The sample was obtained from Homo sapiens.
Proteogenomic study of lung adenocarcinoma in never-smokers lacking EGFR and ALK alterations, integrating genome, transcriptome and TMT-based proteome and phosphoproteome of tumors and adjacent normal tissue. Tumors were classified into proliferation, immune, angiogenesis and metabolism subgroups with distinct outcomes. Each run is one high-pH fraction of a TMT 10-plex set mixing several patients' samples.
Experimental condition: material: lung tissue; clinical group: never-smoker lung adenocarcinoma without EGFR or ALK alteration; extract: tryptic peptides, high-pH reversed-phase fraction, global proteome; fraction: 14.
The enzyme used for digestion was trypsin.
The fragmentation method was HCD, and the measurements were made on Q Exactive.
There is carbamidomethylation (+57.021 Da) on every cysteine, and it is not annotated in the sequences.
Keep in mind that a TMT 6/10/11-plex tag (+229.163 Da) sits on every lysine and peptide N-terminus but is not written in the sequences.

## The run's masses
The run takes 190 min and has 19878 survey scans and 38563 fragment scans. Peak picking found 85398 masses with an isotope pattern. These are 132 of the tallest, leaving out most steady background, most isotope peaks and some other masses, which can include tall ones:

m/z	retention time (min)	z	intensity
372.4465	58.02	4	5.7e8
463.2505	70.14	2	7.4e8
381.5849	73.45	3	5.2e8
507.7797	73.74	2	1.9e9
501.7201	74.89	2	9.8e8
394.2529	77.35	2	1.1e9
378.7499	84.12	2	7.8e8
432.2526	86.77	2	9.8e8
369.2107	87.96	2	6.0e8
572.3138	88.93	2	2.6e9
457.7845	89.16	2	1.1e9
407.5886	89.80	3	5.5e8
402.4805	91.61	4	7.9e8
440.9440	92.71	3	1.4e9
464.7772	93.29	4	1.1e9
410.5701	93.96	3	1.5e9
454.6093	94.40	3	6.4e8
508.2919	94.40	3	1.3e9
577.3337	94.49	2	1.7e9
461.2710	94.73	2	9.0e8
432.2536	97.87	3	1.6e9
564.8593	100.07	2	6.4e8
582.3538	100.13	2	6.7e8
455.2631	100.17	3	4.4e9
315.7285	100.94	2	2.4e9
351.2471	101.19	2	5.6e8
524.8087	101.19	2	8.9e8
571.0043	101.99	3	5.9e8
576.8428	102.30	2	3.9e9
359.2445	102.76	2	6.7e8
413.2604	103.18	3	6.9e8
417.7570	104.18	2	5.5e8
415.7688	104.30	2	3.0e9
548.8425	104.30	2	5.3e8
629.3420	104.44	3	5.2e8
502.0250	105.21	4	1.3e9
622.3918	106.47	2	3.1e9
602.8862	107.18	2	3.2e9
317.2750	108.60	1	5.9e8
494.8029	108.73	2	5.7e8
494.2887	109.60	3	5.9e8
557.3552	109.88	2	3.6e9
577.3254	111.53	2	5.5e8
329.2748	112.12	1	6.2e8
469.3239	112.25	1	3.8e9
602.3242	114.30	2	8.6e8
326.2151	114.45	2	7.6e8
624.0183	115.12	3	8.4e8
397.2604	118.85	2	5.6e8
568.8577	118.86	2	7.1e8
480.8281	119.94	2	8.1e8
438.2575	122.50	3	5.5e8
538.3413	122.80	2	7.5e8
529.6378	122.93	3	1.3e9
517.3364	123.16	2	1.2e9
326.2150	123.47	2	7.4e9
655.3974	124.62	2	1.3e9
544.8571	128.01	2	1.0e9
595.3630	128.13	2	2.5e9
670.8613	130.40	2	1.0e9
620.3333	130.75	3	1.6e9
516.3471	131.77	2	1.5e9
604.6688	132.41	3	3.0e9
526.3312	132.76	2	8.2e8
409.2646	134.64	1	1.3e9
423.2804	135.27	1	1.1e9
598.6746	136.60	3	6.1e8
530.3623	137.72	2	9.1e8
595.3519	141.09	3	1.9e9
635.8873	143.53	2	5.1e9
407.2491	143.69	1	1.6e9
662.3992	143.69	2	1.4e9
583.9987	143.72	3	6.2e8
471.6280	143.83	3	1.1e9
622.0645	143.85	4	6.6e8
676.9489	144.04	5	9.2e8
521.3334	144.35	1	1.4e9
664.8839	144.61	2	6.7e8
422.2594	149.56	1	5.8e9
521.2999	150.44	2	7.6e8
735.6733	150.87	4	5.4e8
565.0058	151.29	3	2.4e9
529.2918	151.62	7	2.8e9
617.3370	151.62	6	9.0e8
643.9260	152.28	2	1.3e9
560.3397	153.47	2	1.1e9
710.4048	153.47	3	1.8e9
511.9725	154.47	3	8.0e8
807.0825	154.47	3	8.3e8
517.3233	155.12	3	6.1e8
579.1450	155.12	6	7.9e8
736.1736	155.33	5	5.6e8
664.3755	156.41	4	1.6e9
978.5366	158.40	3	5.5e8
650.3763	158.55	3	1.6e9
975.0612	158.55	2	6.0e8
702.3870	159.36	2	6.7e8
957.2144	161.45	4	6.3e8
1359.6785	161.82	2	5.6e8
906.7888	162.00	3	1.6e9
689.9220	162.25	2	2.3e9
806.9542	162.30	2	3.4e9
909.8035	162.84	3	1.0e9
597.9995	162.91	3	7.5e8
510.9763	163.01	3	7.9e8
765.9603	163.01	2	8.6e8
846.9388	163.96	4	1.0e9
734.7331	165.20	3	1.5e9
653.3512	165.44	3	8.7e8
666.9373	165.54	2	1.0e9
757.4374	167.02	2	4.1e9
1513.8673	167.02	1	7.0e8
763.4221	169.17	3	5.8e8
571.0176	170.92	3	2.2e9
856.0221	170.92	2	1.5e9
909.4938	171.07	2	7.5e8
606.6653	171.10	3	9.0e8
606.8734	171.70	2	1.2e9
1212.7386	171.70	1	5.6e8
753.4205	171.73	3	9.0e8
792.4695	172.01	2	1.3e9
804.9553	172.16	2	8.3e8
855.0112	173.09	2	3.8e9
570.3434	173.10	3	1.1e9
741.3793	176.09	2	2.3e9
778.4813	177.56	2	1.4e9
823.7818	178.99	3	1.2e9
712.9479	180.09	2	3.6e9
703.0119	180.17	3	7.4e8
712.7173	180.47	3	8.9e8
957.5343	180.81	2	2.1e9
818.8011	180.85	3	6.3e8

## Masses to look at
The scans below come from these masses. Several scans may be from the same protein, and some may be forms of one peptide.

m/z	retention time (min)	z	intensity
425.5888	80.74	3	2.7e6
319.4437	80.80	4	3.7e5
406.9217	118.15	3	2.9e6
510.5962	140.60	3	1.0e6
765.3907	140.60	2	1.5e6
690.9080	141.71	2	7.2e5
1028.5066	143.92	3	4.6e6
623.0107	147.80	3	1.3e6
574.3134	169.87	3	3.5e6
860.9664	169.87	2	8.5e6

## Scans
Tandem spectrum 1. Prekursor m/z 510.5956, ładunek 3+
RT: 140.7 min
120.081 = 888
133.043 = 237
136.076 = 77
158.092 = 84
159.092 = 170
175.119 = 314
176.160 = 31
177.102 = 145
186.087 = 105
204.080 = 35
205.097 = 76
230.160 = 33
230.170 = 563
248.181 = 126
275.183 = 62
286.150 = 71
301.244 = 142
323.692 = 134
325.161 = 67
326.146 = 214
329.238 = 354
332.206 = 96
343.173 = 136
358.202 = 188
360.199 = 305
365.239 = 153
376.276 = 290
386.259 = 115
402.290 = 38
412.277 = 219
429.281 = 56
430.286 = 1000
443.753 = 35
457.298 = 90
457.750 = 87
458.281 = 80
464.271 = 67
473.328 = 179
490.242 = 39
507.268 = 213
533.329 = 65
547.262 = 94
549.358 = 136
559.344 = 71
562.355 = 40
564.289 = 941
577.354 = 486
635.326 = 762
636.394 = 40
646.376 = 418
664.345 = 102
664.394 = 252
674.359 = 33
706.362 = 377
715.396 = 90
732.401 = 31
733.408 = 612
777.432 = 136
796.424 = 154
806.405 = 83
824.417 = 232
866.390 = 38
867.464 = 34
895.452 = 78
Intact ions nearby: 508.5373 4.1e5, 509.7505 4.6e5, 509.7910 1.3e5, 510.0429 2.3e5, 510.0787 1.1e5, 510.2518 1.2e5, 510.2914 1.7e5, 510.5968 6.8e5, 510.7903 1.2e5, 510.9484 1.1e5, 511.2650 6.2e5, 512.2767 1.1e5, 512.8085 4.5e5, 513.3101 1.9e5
Ions assigned: 175.119 is y1 +R; 360.199 is y3 +GQ; 507.268 is y4 +F; 564.289 is y5 +G; 635.326 is y6 +A; 706.362 is y7 +A; 866.390 is y8 +C; 329.238 is b1 +V; 430.286 is b2 +T; 577.354 is b3 +F; 824.417 is b5 +SC; 895.452 is b6 +A; 158.092 is y1-NH3; 286.150 is y2-NH3; 343.173 is y3-NH3; 490.242 is y4-NH3; 547.262 is y5-NH3; 412.277 is b2-H2O; 559.344 is b3-H2O; 646.376 is b4-H2O; 806.405 is b5-H2O; 301.244 is a1; 402.290 is a2; 549.358 is a3; 796.424 is a5; 867.464 is a6; 177.102 is internal GF-CO; 186.087 is internal GQ; 205.097 is internal GF; 120.081 is Imm-F; 133.043 is Imm-C(cam); 230.170 is whole tag
Rank 1: VTFSCAAGFGQR
Match probability: 99%

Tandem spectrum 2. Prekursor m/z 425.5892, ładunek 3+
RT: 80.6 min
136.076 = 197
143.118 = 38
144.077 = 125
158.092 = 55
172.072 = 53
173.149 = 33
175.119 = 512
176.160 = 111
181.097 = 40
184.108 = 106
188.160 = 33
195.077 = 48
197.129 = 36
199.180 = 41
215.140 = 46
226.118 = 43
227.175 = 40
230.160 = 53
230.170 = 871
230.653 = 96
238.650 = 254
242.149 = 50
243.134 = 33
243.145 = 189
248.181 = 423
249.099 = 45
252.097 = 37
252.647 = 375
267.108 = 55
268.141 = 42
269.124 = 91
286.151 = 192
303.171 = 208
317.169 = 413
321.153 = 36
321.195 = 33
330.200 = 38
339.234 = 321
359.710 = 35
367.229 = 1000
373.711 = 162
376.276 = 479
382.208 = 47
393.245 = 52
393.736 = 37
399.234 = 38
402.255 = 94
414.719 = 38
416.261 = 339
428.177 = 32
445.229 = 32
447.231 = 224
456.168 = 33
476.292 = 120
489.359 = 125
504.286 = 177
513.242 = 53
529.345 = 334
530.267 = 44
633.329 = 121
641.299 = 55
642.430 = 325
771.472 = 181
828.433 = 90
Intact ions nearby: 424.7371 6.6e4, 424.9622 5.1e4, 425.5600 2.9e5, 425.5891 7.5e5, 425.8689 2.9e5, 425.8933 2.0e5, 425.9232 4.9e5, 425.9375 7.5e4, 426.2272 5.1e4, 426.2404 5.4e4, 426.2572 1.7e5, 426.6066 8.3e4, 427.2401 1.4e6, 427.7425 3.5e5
Ions assigned: 175.119 is y1 +R; 416.261 is y3 +LQ; 529.345 is y4 +I; 642.430 is y5 +L; 771.472 is y6 +E; 367.229 is b1 +H; 504.286 is b2 +H; 252.647 is b2^2+; 633.329 is b3 +E; 317.169 is b3^2+; 373.711 is b4^2+ +L; 158.092 is y1-NH3; 286.151 is y2-NH3; 399.234 is y3-NH3; 339.234 is a1; 476.292 is a2; 199.180 is internal LI-CO; 215.140 is internal EL-CO; 227.175 is internal LI; 242.149 is internal LQ; 243.134 is internal EL; 249.099 is internal HE-H2O; 267.108 is internal HE; 230.170 is whole tag
Rank 1: HHELILQR
Match probability: 99%

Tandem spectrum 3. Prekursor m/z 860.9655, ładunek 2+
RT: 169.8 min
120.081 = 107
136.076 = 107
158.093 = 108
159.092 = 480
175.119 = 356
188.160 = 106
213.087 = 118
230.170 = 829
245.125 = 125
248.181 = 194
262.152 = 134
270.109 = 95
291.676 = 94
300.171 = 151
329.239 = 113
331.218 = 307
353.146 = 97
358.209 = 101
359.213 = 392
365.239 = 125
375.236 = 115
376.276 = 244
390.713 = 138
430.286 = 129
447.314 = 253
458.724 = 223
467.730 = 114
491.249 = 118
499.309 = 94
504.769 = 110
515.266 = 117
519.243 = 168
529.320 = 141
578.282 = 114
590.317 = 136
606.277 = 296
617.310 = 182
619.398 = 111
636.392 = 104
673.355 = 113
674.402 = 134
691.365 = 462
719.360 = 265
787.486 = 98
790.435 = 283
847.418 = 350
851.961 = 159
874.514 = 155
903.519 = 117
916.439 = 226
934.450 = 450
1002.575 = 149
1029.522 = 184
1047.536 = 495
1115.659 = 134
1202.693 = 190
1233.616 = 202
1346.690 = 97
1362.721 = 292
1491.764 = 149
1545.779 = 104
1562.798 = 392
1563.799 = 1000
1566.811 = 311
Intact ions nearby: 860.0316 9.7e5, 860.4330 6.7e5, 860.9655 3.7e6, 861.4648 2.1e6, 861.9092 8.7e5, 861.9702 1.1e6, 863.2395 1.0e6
Ions assigned: 175.119 is y1 +R; 262.152 is y2 +S; 375.236 is y3 +L; 674.402 is y5 +WL; 787.486 is y6 +L; 874.514 is y7 +S; 1002.575 is y8 +Q; 1115.659 is y9 +L; 1202.693 is y10 +S; 1362.721 is y11 +C; 359.213 is b1 +E; 519.243 is b2 +C; 606.277 is b3 +S; 719.360 is b4 +L; 847.418 is b5 +Q; 934.450 is b6 +S; 1047.536 is b7 +L; 1233.616 is b8 +W; 1346.690 is b9 +L; 158.093 is y1-NH3; 245.125 is y2-NH3; 358.209 is y3-NH3; 673.355 is y11-NH3^2+; 916.439 is b6-H2O; 1029.522 is b7-H2O; 331.218 is a1; 491.249 is a2; 578.282 is a3; 691.365 is a4; 851.961 is parent-H2O^2+; 300.171 is internal LW; 159.092 is Imm-W; 230.170 is whole tag
Rank 1: ECSLQSLWLLSR
Match probability: 99%

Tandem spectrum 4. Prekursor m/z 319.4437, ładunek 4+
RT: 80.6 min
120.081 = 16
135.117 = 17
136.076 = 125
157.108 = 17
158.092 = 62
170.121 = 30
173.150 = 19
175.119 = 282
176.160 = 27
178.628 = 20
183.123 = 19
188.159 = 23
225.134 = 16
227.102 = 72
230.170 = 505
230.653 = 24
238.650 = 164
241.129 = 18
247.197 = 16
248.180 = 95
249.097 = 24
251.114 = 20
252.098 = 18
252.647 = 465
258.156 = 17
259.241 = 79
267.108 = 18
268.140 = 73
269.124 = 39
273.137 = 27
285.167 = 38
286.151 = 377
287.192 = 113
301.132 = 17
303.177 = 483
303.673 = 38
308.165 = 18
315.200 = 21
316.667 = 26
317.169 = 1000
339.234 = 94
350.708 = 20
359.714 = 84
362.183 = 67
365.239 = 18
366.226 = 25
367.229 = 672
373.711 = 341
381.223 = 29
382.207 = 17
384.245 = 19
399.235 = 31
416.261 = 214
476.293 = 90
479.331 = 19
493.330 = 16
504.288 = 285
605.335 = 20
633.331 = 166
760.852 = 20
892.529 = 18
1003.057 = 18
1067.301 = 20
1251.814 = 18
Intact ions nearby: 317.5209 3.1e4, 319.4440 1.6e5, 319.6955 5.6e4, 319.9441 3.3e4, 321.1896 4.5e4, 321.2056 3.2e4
Same neutral mass as scan 2, in a different charge state and at about the same time. Shared peaks include that scan's b1, b2, b2^2+, b3, b3^2+, b4^2+, y1 and y3.
Ions assigned: 175.119 is y1 +R; 303.177 is y2 +Q; 416.261 is y3 +L; 367.229 is b1 +H; 504.288 is b2 +H; 252.647 is b2^2+; 633.331 is b3 +E; 317.169 is b3^2+; 373.711 is b4^2+ +L; 157.108 is y1-H2O; 158.092 is y1-NH3; 285.167 is y2-H2O; 286.151 is y2-NH3; 399.235 is y3-NH3; 308.165 is b3-H2O^2+; 339.234 is a1; 476.293 is a2; 605.335 is a3; 249.097 is internal HE-H2O; 267.108 is internal HE; 230.170 is whole tag
Rank 1: HHELILQR
Match probability: 99%

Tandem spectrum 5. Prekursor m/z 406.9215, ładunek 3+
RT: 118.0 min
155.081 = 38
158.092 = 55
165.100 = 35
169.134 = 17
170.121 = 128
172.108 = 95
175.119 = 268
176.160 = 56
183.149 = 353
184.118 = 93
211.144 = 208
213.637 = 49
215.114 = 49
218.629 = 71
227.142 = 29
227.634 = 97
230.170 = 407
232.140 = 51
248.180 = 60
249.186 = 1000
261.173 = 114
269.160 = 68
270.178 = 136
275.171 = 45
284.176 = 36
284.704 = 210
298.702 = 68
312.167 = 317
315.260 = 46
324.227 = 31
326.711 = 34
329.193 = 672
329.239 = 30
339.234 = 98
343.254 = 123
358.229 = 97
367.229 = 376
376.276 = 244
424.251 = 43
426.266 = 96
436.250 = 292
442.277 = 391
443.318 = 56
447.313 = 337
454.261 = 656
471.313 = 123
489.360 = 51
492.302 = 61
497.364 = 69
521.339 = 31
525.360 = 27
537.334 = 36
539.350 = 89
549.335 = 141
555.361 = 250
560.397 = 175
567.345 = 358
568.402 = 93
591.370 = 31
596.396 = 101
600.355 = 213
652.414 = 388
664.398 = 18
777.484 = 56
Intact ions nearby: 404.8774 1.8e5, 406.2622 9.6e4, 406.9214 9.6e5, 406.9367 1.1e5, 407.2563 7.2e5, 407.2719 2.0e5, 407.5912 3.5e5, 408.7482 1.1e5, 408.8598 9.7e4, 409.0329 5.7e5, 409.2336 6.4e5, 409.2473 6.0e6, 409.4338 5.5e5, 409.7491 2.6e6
Ions assigned: 175.119 is y1 +R; 232.140 is y2 +G; 329.193 is y3 +P; 165.100 is y3^2+; 442.277 is y4 +L; 555.361 is y5 +L; 652.414 is y6 +P; 326.711 is y6^2+; 367.229 is b1 +H; 184.118 is b1^2+; 454.261 is b2 +S; 227.634 is b2^2+; 567.345 is b3 +L; 284.176 is b3^2+; 664.398 is b4 +P; 777.484 is b5 +L; 158.092 is y1-NH3; 215.114 is y2-NH3; 312.167 is y3-NH3; 436.250 is b2-H2O; 218.629 is b2-H2O^2+; 549.335 is b3-H2O; 275.171 is b3-H2O^2+; 339.234 is a1; 426.266 is a2; 539.350 is a3; 155.081 is internal PG; 183.149 is internal LP-CO; 211.144 is internal LP; 324.227 is internal LPL; 230.170 is whole tag
Rank 1: HSLPLLPGR
Match probability: 99%

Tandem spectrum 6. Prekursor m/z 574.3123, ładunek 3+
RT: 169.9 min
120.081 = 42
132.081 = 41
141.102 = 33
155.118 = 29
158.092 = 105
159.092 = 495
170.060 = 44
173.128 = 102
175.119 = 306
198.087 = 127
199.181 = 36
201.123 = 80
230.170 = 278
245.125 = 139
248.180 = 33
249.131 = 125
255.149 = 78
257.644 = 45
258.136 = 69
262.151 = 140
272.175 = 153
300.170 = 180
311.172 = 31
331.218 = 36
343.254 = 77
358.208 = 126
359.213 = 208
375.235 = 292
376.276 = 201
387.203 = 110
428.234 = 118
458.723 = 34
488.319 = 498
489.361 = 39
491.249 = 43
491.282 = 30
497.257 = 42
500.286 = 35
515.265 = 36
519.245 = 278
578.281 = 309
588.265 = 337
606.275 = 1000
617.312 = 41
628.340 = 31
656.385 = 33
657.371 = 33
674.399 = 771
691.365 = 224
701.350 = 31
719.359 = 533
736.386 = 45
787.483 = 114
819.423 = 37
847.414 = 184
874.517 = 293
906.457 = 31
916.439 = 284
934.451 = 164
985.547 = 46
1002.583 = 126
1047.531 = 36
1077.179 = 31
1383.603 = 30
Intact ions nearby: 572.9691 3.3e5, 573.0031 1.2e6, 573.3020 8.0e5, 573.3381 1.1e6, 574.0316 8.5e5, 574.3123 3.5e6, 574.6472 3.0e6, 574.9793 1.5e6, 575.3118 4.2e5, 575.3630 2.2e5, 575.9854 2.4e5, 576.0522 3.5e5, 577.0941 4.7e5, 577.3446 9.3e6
Same neutral mass as scan 3, at another charge and at about the same time. Shared peaks include scan 3's b7, y1, y2, y3, y5, y6, y7 and y8.
Ions assigned: 175.119 is y1 +R; 262.151 is y2 +S; 375.235 is y3 +L; 488.319 is y4 +L; 674.399 is y5 +W; 787.483 is y6 +L; 874.517 is y7 +S; 1002.583 is y8 +Q; 359.213 is b1 +E; 519.245 is b2 +C; 606.275 is b3 +S; 719.359 is b4 +L; 847.414 is b5 +Q; 934.451 is b6 +S; 1047.531 is b7 +L; 158.092 is y1-NH3; 245.125 is y2-NH3; 358.208 is y3-NH3; 656.385 is y5-H2O; 657.371 is y5-NH3; 985.547 is y8-NH3; 588.265 is b3-H2O; 701.350 is b4-H2O; 916.439 is b6-H2O; 331.218 is a1; 491.249 is a2; 578.281 is a3; 691.365 is a4; 819.423 is a5; 906.457 is a6; 173.128 is internal SL-CO; 201.123 is internal SL; 272.175 is internal LW-CO; 300.170 is internal LW; 387.203 is internal SLW; 500.286 is internal SLWL; 515.265 is internal QSLW; 159.092 is Imm-W; 230.170 is whole tag
Rank 1: ECSLQSLWLLSR
Match probability: 99%

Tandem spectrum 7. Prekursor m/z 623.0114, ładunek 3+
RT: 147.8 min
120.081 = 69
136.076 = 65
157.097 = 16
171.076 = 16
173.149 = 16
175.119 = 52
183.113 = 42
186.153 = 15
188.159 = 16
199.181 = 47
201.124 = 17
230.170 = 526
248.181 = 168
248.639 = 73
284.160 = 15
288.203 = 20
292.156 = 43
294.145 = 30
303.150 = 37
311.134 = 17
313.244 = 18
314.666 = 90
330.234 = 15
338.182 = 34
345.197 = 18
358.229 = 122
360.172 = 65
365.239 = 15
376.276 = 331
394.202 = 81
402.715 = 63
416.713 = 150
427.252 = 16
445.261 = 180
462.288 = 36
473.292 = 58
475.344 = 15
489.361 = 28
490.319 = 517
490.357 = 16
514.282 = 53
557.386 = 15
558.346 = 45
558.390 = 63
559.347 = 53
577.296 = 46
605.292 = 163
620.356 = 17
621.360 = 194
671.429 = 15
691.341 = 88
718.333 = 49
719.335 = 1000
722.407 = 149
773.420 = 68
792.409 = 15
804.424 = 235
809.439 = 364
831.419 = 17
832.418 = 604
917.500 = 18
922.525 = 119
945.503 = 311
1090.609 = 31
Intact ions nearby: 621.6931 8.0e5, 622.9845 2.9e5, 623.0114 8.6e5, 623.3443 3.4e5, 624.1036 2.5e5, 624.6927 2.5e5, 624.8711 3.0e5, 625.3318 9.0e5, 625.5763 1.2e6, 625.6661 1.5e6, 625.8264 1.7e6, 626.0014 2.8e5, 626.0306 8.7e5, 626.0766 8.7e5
Ions assigned: 376.276 is y1 +K; 490.319 is y2 +N; 621.360 is y3 +M; 722.407 is y4 +T; 809.439 is y5 +S; 922.525 is y6 +I; 358.229 is b1 +Q; 445.261 is b2 +S; 605.292 is b3 +C; 719.335 is b4 +N; 832.418 is b5 +I; 945.503 is b6 +L; 473.292 is y2-NH3; 792.409 is y5-NH3; 427.252 is b2-H2O; 330.234 is a1; 577.296 is a3; 691.341 is a4; 804.424 is a5; 183.113 is internal IS-H2O; 201.124 is internal IS; 230.170 is whole tag
Rank 1: QSCNILISTMNK
Match probability: 99%

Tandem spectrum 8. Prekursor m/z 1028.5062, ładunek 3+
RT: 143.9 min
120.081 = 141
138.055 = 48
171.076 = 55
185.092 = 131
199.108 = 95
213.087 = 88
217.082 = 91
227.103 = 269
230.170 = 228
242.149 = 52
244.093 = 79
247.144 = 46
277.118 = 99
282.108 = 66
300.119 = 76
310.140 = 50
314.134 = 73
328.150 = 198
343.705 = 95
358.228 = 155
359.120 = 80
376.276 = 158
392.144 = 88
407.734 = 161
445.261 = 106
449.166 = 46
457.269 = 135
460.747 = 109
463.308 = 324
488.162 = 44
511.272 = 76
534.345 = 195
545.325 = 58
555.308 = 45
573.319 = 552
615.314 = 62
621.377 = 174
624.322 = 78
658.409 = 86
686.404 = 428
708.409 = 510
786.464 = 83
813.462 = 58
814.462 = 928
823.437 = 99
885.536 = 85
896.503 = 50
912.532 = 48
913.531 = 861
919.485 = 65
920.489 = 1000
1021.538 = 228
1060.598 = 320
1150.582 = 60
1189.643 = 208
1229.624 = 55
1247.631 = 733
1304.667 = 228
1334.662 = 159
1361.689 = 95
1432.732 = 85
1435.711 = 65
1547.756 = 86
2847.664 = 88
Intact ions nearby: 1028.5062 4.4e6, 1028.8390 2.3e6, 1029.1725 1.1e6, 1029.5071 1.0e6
Ions assigned: 376.276 is y1 +K; 463.308 is y2 +S; 534.345 is y3 +A; 621.377 is y4 +S; 708.409 is y5 +S; 823.437 is y6 +D; 920.489 is y7 +P; 460.747 is y7^2+; 1021.538 is y8 +T; 511.272 is y8^2+; 1150.582 is y9 +E; 1247.631 is y10 +P; 624.322 is y10^2+; 1334.662 is y11 +S; 1435.711 is y12 +T; 358.228 is b1 +Q; 445.261 is b2 +S; 573.319 is b3 +Q; 686.404 is b4 +I; 814.462 is b5 +Q; 913.531 is b6 +V; 1060.598 is b7 +F; 1189.643 is b8 +E; 1304.667 is b9 +D; 1361.689 is b10 +G; 1432.732 is b11 +A; 1547.756 is b12 +D; 1229.624 is y10-H2O; 615.314 is y10-H2O^2+; 555.308 is b3-H2O; 896.503 is b6-NH3; 545.325 is a3; 658.409 is a4; 786.464 is a5; 885.536 is a6; 185.092 is internal SP; 199.108 is internal TP; 213.087 is internal PD; 217.082 is internal DT; 227.103 is internal PE; 242.149 is internal QI; 244.093 is internal DGA; 247.144 is internal VF; 277.118 is internal FE; 282.108 is internal PDS-H2O; 300.119 is internal PDS; 310.140 is internal PET-H2O; 314.134 is internal SPE; 328.150 is internal PET; 359.120 is internal DGAD; 392.144 is internal FED; 449.166 is internal FEDG; 120.081 is Imm-F; 230.170 is whole tag
Rank 1: QSQIQVFEDGADTTSPETPDSSASK
Match probability: 99%

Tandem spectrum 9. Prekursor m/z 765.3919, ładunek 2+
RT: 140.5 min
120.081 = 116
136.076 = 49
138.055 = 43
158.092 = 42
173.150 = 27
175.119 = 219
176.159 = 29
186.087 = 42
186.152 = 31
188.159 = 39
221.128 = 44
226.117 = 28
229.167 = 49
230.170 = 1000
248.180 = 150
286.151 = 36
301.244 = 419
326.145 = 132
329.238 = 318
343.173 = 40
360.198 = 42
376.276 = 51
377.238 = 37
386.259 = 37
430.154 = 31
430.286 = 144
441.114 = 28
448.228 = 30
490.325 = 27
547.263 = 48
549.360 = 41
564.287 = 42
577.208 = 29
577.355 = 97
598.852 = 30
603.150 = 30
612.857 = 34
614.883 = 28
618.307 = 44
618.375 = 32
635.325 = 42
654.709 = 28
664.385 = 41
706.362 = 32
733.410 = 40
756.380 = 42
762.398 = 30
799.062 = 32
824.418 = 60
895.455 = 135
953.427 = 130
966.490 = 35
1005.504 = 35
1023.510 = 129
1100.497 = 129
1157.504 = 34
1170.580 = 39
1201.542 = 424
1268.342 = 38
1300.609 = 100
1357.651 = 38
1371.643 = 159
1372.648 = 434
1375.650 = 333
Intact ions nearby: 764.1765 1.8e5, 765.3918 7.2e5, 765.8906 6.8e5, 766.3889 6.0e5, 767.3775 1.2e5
Same neutral mass as scan 1, in a different charge state and at about the same time. The peaks in common include scan 1's b3, b5, b6, y1, y3, y5, y6 and y7.
Ions assigned: 175.119 is y1 +R; 360.198 is y3 +GQ; 564.287 is y5 +GF; 635.325 is y6 +A; 706.362 is y7 +A; 953.427 is y9 +SC; 1100.497 is y10 +F; 1201.542 is y11 +T; 329.238 is b1 +V; 430.286 is b2 +T; 577.355 is b3 +F; 664.385 is b4 +S; 824.418 is b5 +C; 895.455 is b6 +A; 966.490 is b7 +A; 1023.510 is b8 +G; 1170.580 is b9 +F; 158.092 is y1-NH3; 286.151 is y2-NH3; 343.173 is y3-NH3; 547.263 is y5-NH3; 1005.504 is b8-H2O; 301.244 is a1; 549.360 is a3; 756.380 is parent-H2O^2+; 186.087 is internal GQ; 120.081 is Imm-F; 230.170 is whole tag
Rank 1: VTFSCAAGFGQR
Match probability: 99%

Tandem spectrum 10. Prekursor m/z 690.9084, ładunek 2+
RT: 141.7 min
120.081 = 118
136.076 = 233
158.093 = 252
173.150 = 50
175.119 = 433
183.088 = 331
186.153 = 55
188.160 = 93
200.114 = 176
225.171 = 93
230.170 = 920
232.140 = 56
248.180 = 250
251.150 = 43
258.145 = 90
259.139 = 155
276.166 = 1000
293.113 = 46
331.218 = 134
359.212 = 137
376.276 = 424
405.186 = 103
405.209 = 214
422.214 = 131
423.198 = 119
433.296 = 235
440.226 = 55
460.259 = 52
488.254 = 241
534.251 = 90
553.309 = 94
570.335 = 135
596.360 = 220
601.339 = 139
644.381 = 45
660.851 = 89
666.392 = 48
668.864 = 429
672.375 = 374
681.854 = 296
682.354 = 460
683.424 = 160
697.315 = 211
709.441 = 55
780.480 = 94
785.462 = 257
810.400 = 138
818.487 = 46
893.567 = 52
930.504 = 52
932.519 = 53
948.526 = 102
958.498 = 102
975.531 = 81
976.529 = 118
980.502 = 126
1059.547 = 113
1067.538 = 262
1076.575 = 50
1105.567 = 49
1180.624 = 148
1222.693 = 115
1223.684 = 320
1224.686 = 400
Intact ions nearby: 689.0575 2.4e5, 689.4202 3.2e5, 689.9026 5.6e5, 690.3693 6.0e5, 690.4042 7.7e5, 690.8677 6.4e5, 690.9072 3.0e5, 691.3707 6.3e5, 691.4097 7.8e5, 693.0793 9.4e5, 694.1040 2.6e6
Ions assigned: 376.276 is y1 +K; 433.296 is y2 +G; 596.360 is y3 +Y; 709.441 is y4 +L; 780.480 is y5 +A; 893.567 is y6 +L; 359.212 is b1 +E; 488.254 is b2 +E; 601.339 is b3 +L; 672.375 is b4 +A; 785.462 is b5 +L; 948.526 is b6 +Y; 930.504 is b6-H2O; 331.218 is a1; 460.259 is a2; 644.381 is a4; 136.076 is Imm-Y; 230.170 is whole tag
Rank 1: EELALYGK
Match probability: 99%

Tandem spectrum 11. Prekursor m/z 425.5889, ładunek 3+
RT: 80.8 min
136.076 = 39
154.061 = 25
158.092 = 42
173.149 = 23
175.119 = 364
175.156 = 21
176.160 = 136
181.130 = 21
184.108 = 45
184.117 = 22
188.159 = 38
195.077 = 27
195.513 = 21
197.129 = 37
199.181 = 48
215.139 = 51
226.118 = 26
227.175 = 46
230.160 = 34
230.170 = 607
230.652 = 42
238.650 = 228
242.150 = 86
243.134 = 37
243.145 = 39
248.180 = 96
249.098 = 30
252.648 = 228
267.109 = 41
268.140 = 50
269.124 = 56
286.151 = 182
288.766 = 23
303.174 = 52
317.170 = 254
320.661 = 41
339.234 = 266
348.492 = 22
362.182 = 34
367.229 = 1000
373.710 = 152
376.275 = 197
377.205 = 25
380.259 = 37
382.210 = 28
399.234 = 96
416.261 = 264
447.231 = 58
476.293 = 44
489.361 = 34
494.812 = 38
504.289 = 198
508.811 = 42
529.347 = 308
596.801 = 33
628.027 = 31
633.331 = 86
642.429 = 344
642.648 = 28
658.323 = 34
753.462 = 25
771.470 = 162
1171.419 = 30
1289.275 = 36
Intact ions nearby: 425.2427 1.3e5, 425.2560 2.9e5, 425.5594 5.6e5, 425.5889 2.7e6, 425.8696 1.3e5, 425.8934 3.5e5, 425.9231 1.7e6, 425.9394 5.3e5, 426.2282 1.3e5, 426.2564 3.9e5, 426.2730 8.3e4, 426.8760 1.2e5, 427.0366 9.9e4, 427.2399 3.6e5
The same neutral mass as scan 4, in a different charge state and at about the same time. Shared peaks include scan 4's b2, b2^2+, b3, b3^2+, b4^2+, y1, y2 and y3.
Ions assigned: 175.119 is y1 +R; 303.174 is y2 +Q; 416.261 is y3 +L; 529.347 is y4 +I; 642.429 is y5 +L; 771.470 is y6 +E; 367.229 is b1 +H; 184.117 is b1^2+; 504.289 is b2 +H; 252.648 is b2^2+; 633.331 is b3 +E; 317.170 is b3^2+; 373.710 is b4^2+ +L; 158.092 is y1-NH3; 286.151 is y2-NH3; 399.234 is y3-NH3; 753.462 is y6-H2O; 339.234 is a1; 476.293 is a2; 199.181 is internal LI-CO; 215.139 is internal EL-CO; 227.175 is internal LI; 242.150 is internal LQ; 243.134 is internal EL; 249.098 is internal HE-H2O; 267.109 is internal HE; 230.170 is whole tag
Rank 1: HHELILQR
Match probability: 99%

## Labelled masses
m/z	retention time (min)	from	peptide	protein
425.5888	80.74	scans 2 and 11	HHELILQR	TEP1
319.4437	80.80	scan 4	HHELILQR	TEP1
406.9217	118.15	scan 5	HSLPLLPGR	TEP1
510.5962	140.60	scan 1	VTFSCAAGFGQR	DCTN1
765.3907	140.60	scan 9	VTFSCAAGFGQR	DCTN1
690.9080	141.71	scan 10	EELALYGK	TEP1
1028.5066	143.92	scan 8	QSQIQVFEDGADTTSPETPDSSASK	DCTN1
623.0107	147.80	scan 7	QSCNILISTMNK	DCTN1
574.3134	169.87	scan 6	ECSLQSLWLLSR	TEP1
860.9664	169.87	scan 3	ECSLQSLWLLSR	TEP1

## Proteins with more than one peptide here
- Scans 1, 7, 8 and 9: 3 peptides of Dynactin subunit 1 (DCTN1, Q14203). These scans cover residues 91-115, 891-902 and 1248-1259 of its 1278 residues.
- Scans 2, 3, 4, 5, 6, 10 and 11: 4 peptides of Telomerase protein component 1 (TEP1, Q99973). These scans cover residues 542-549, 669-677, 1332-1339 and 1999-2010 of its 2627 residues.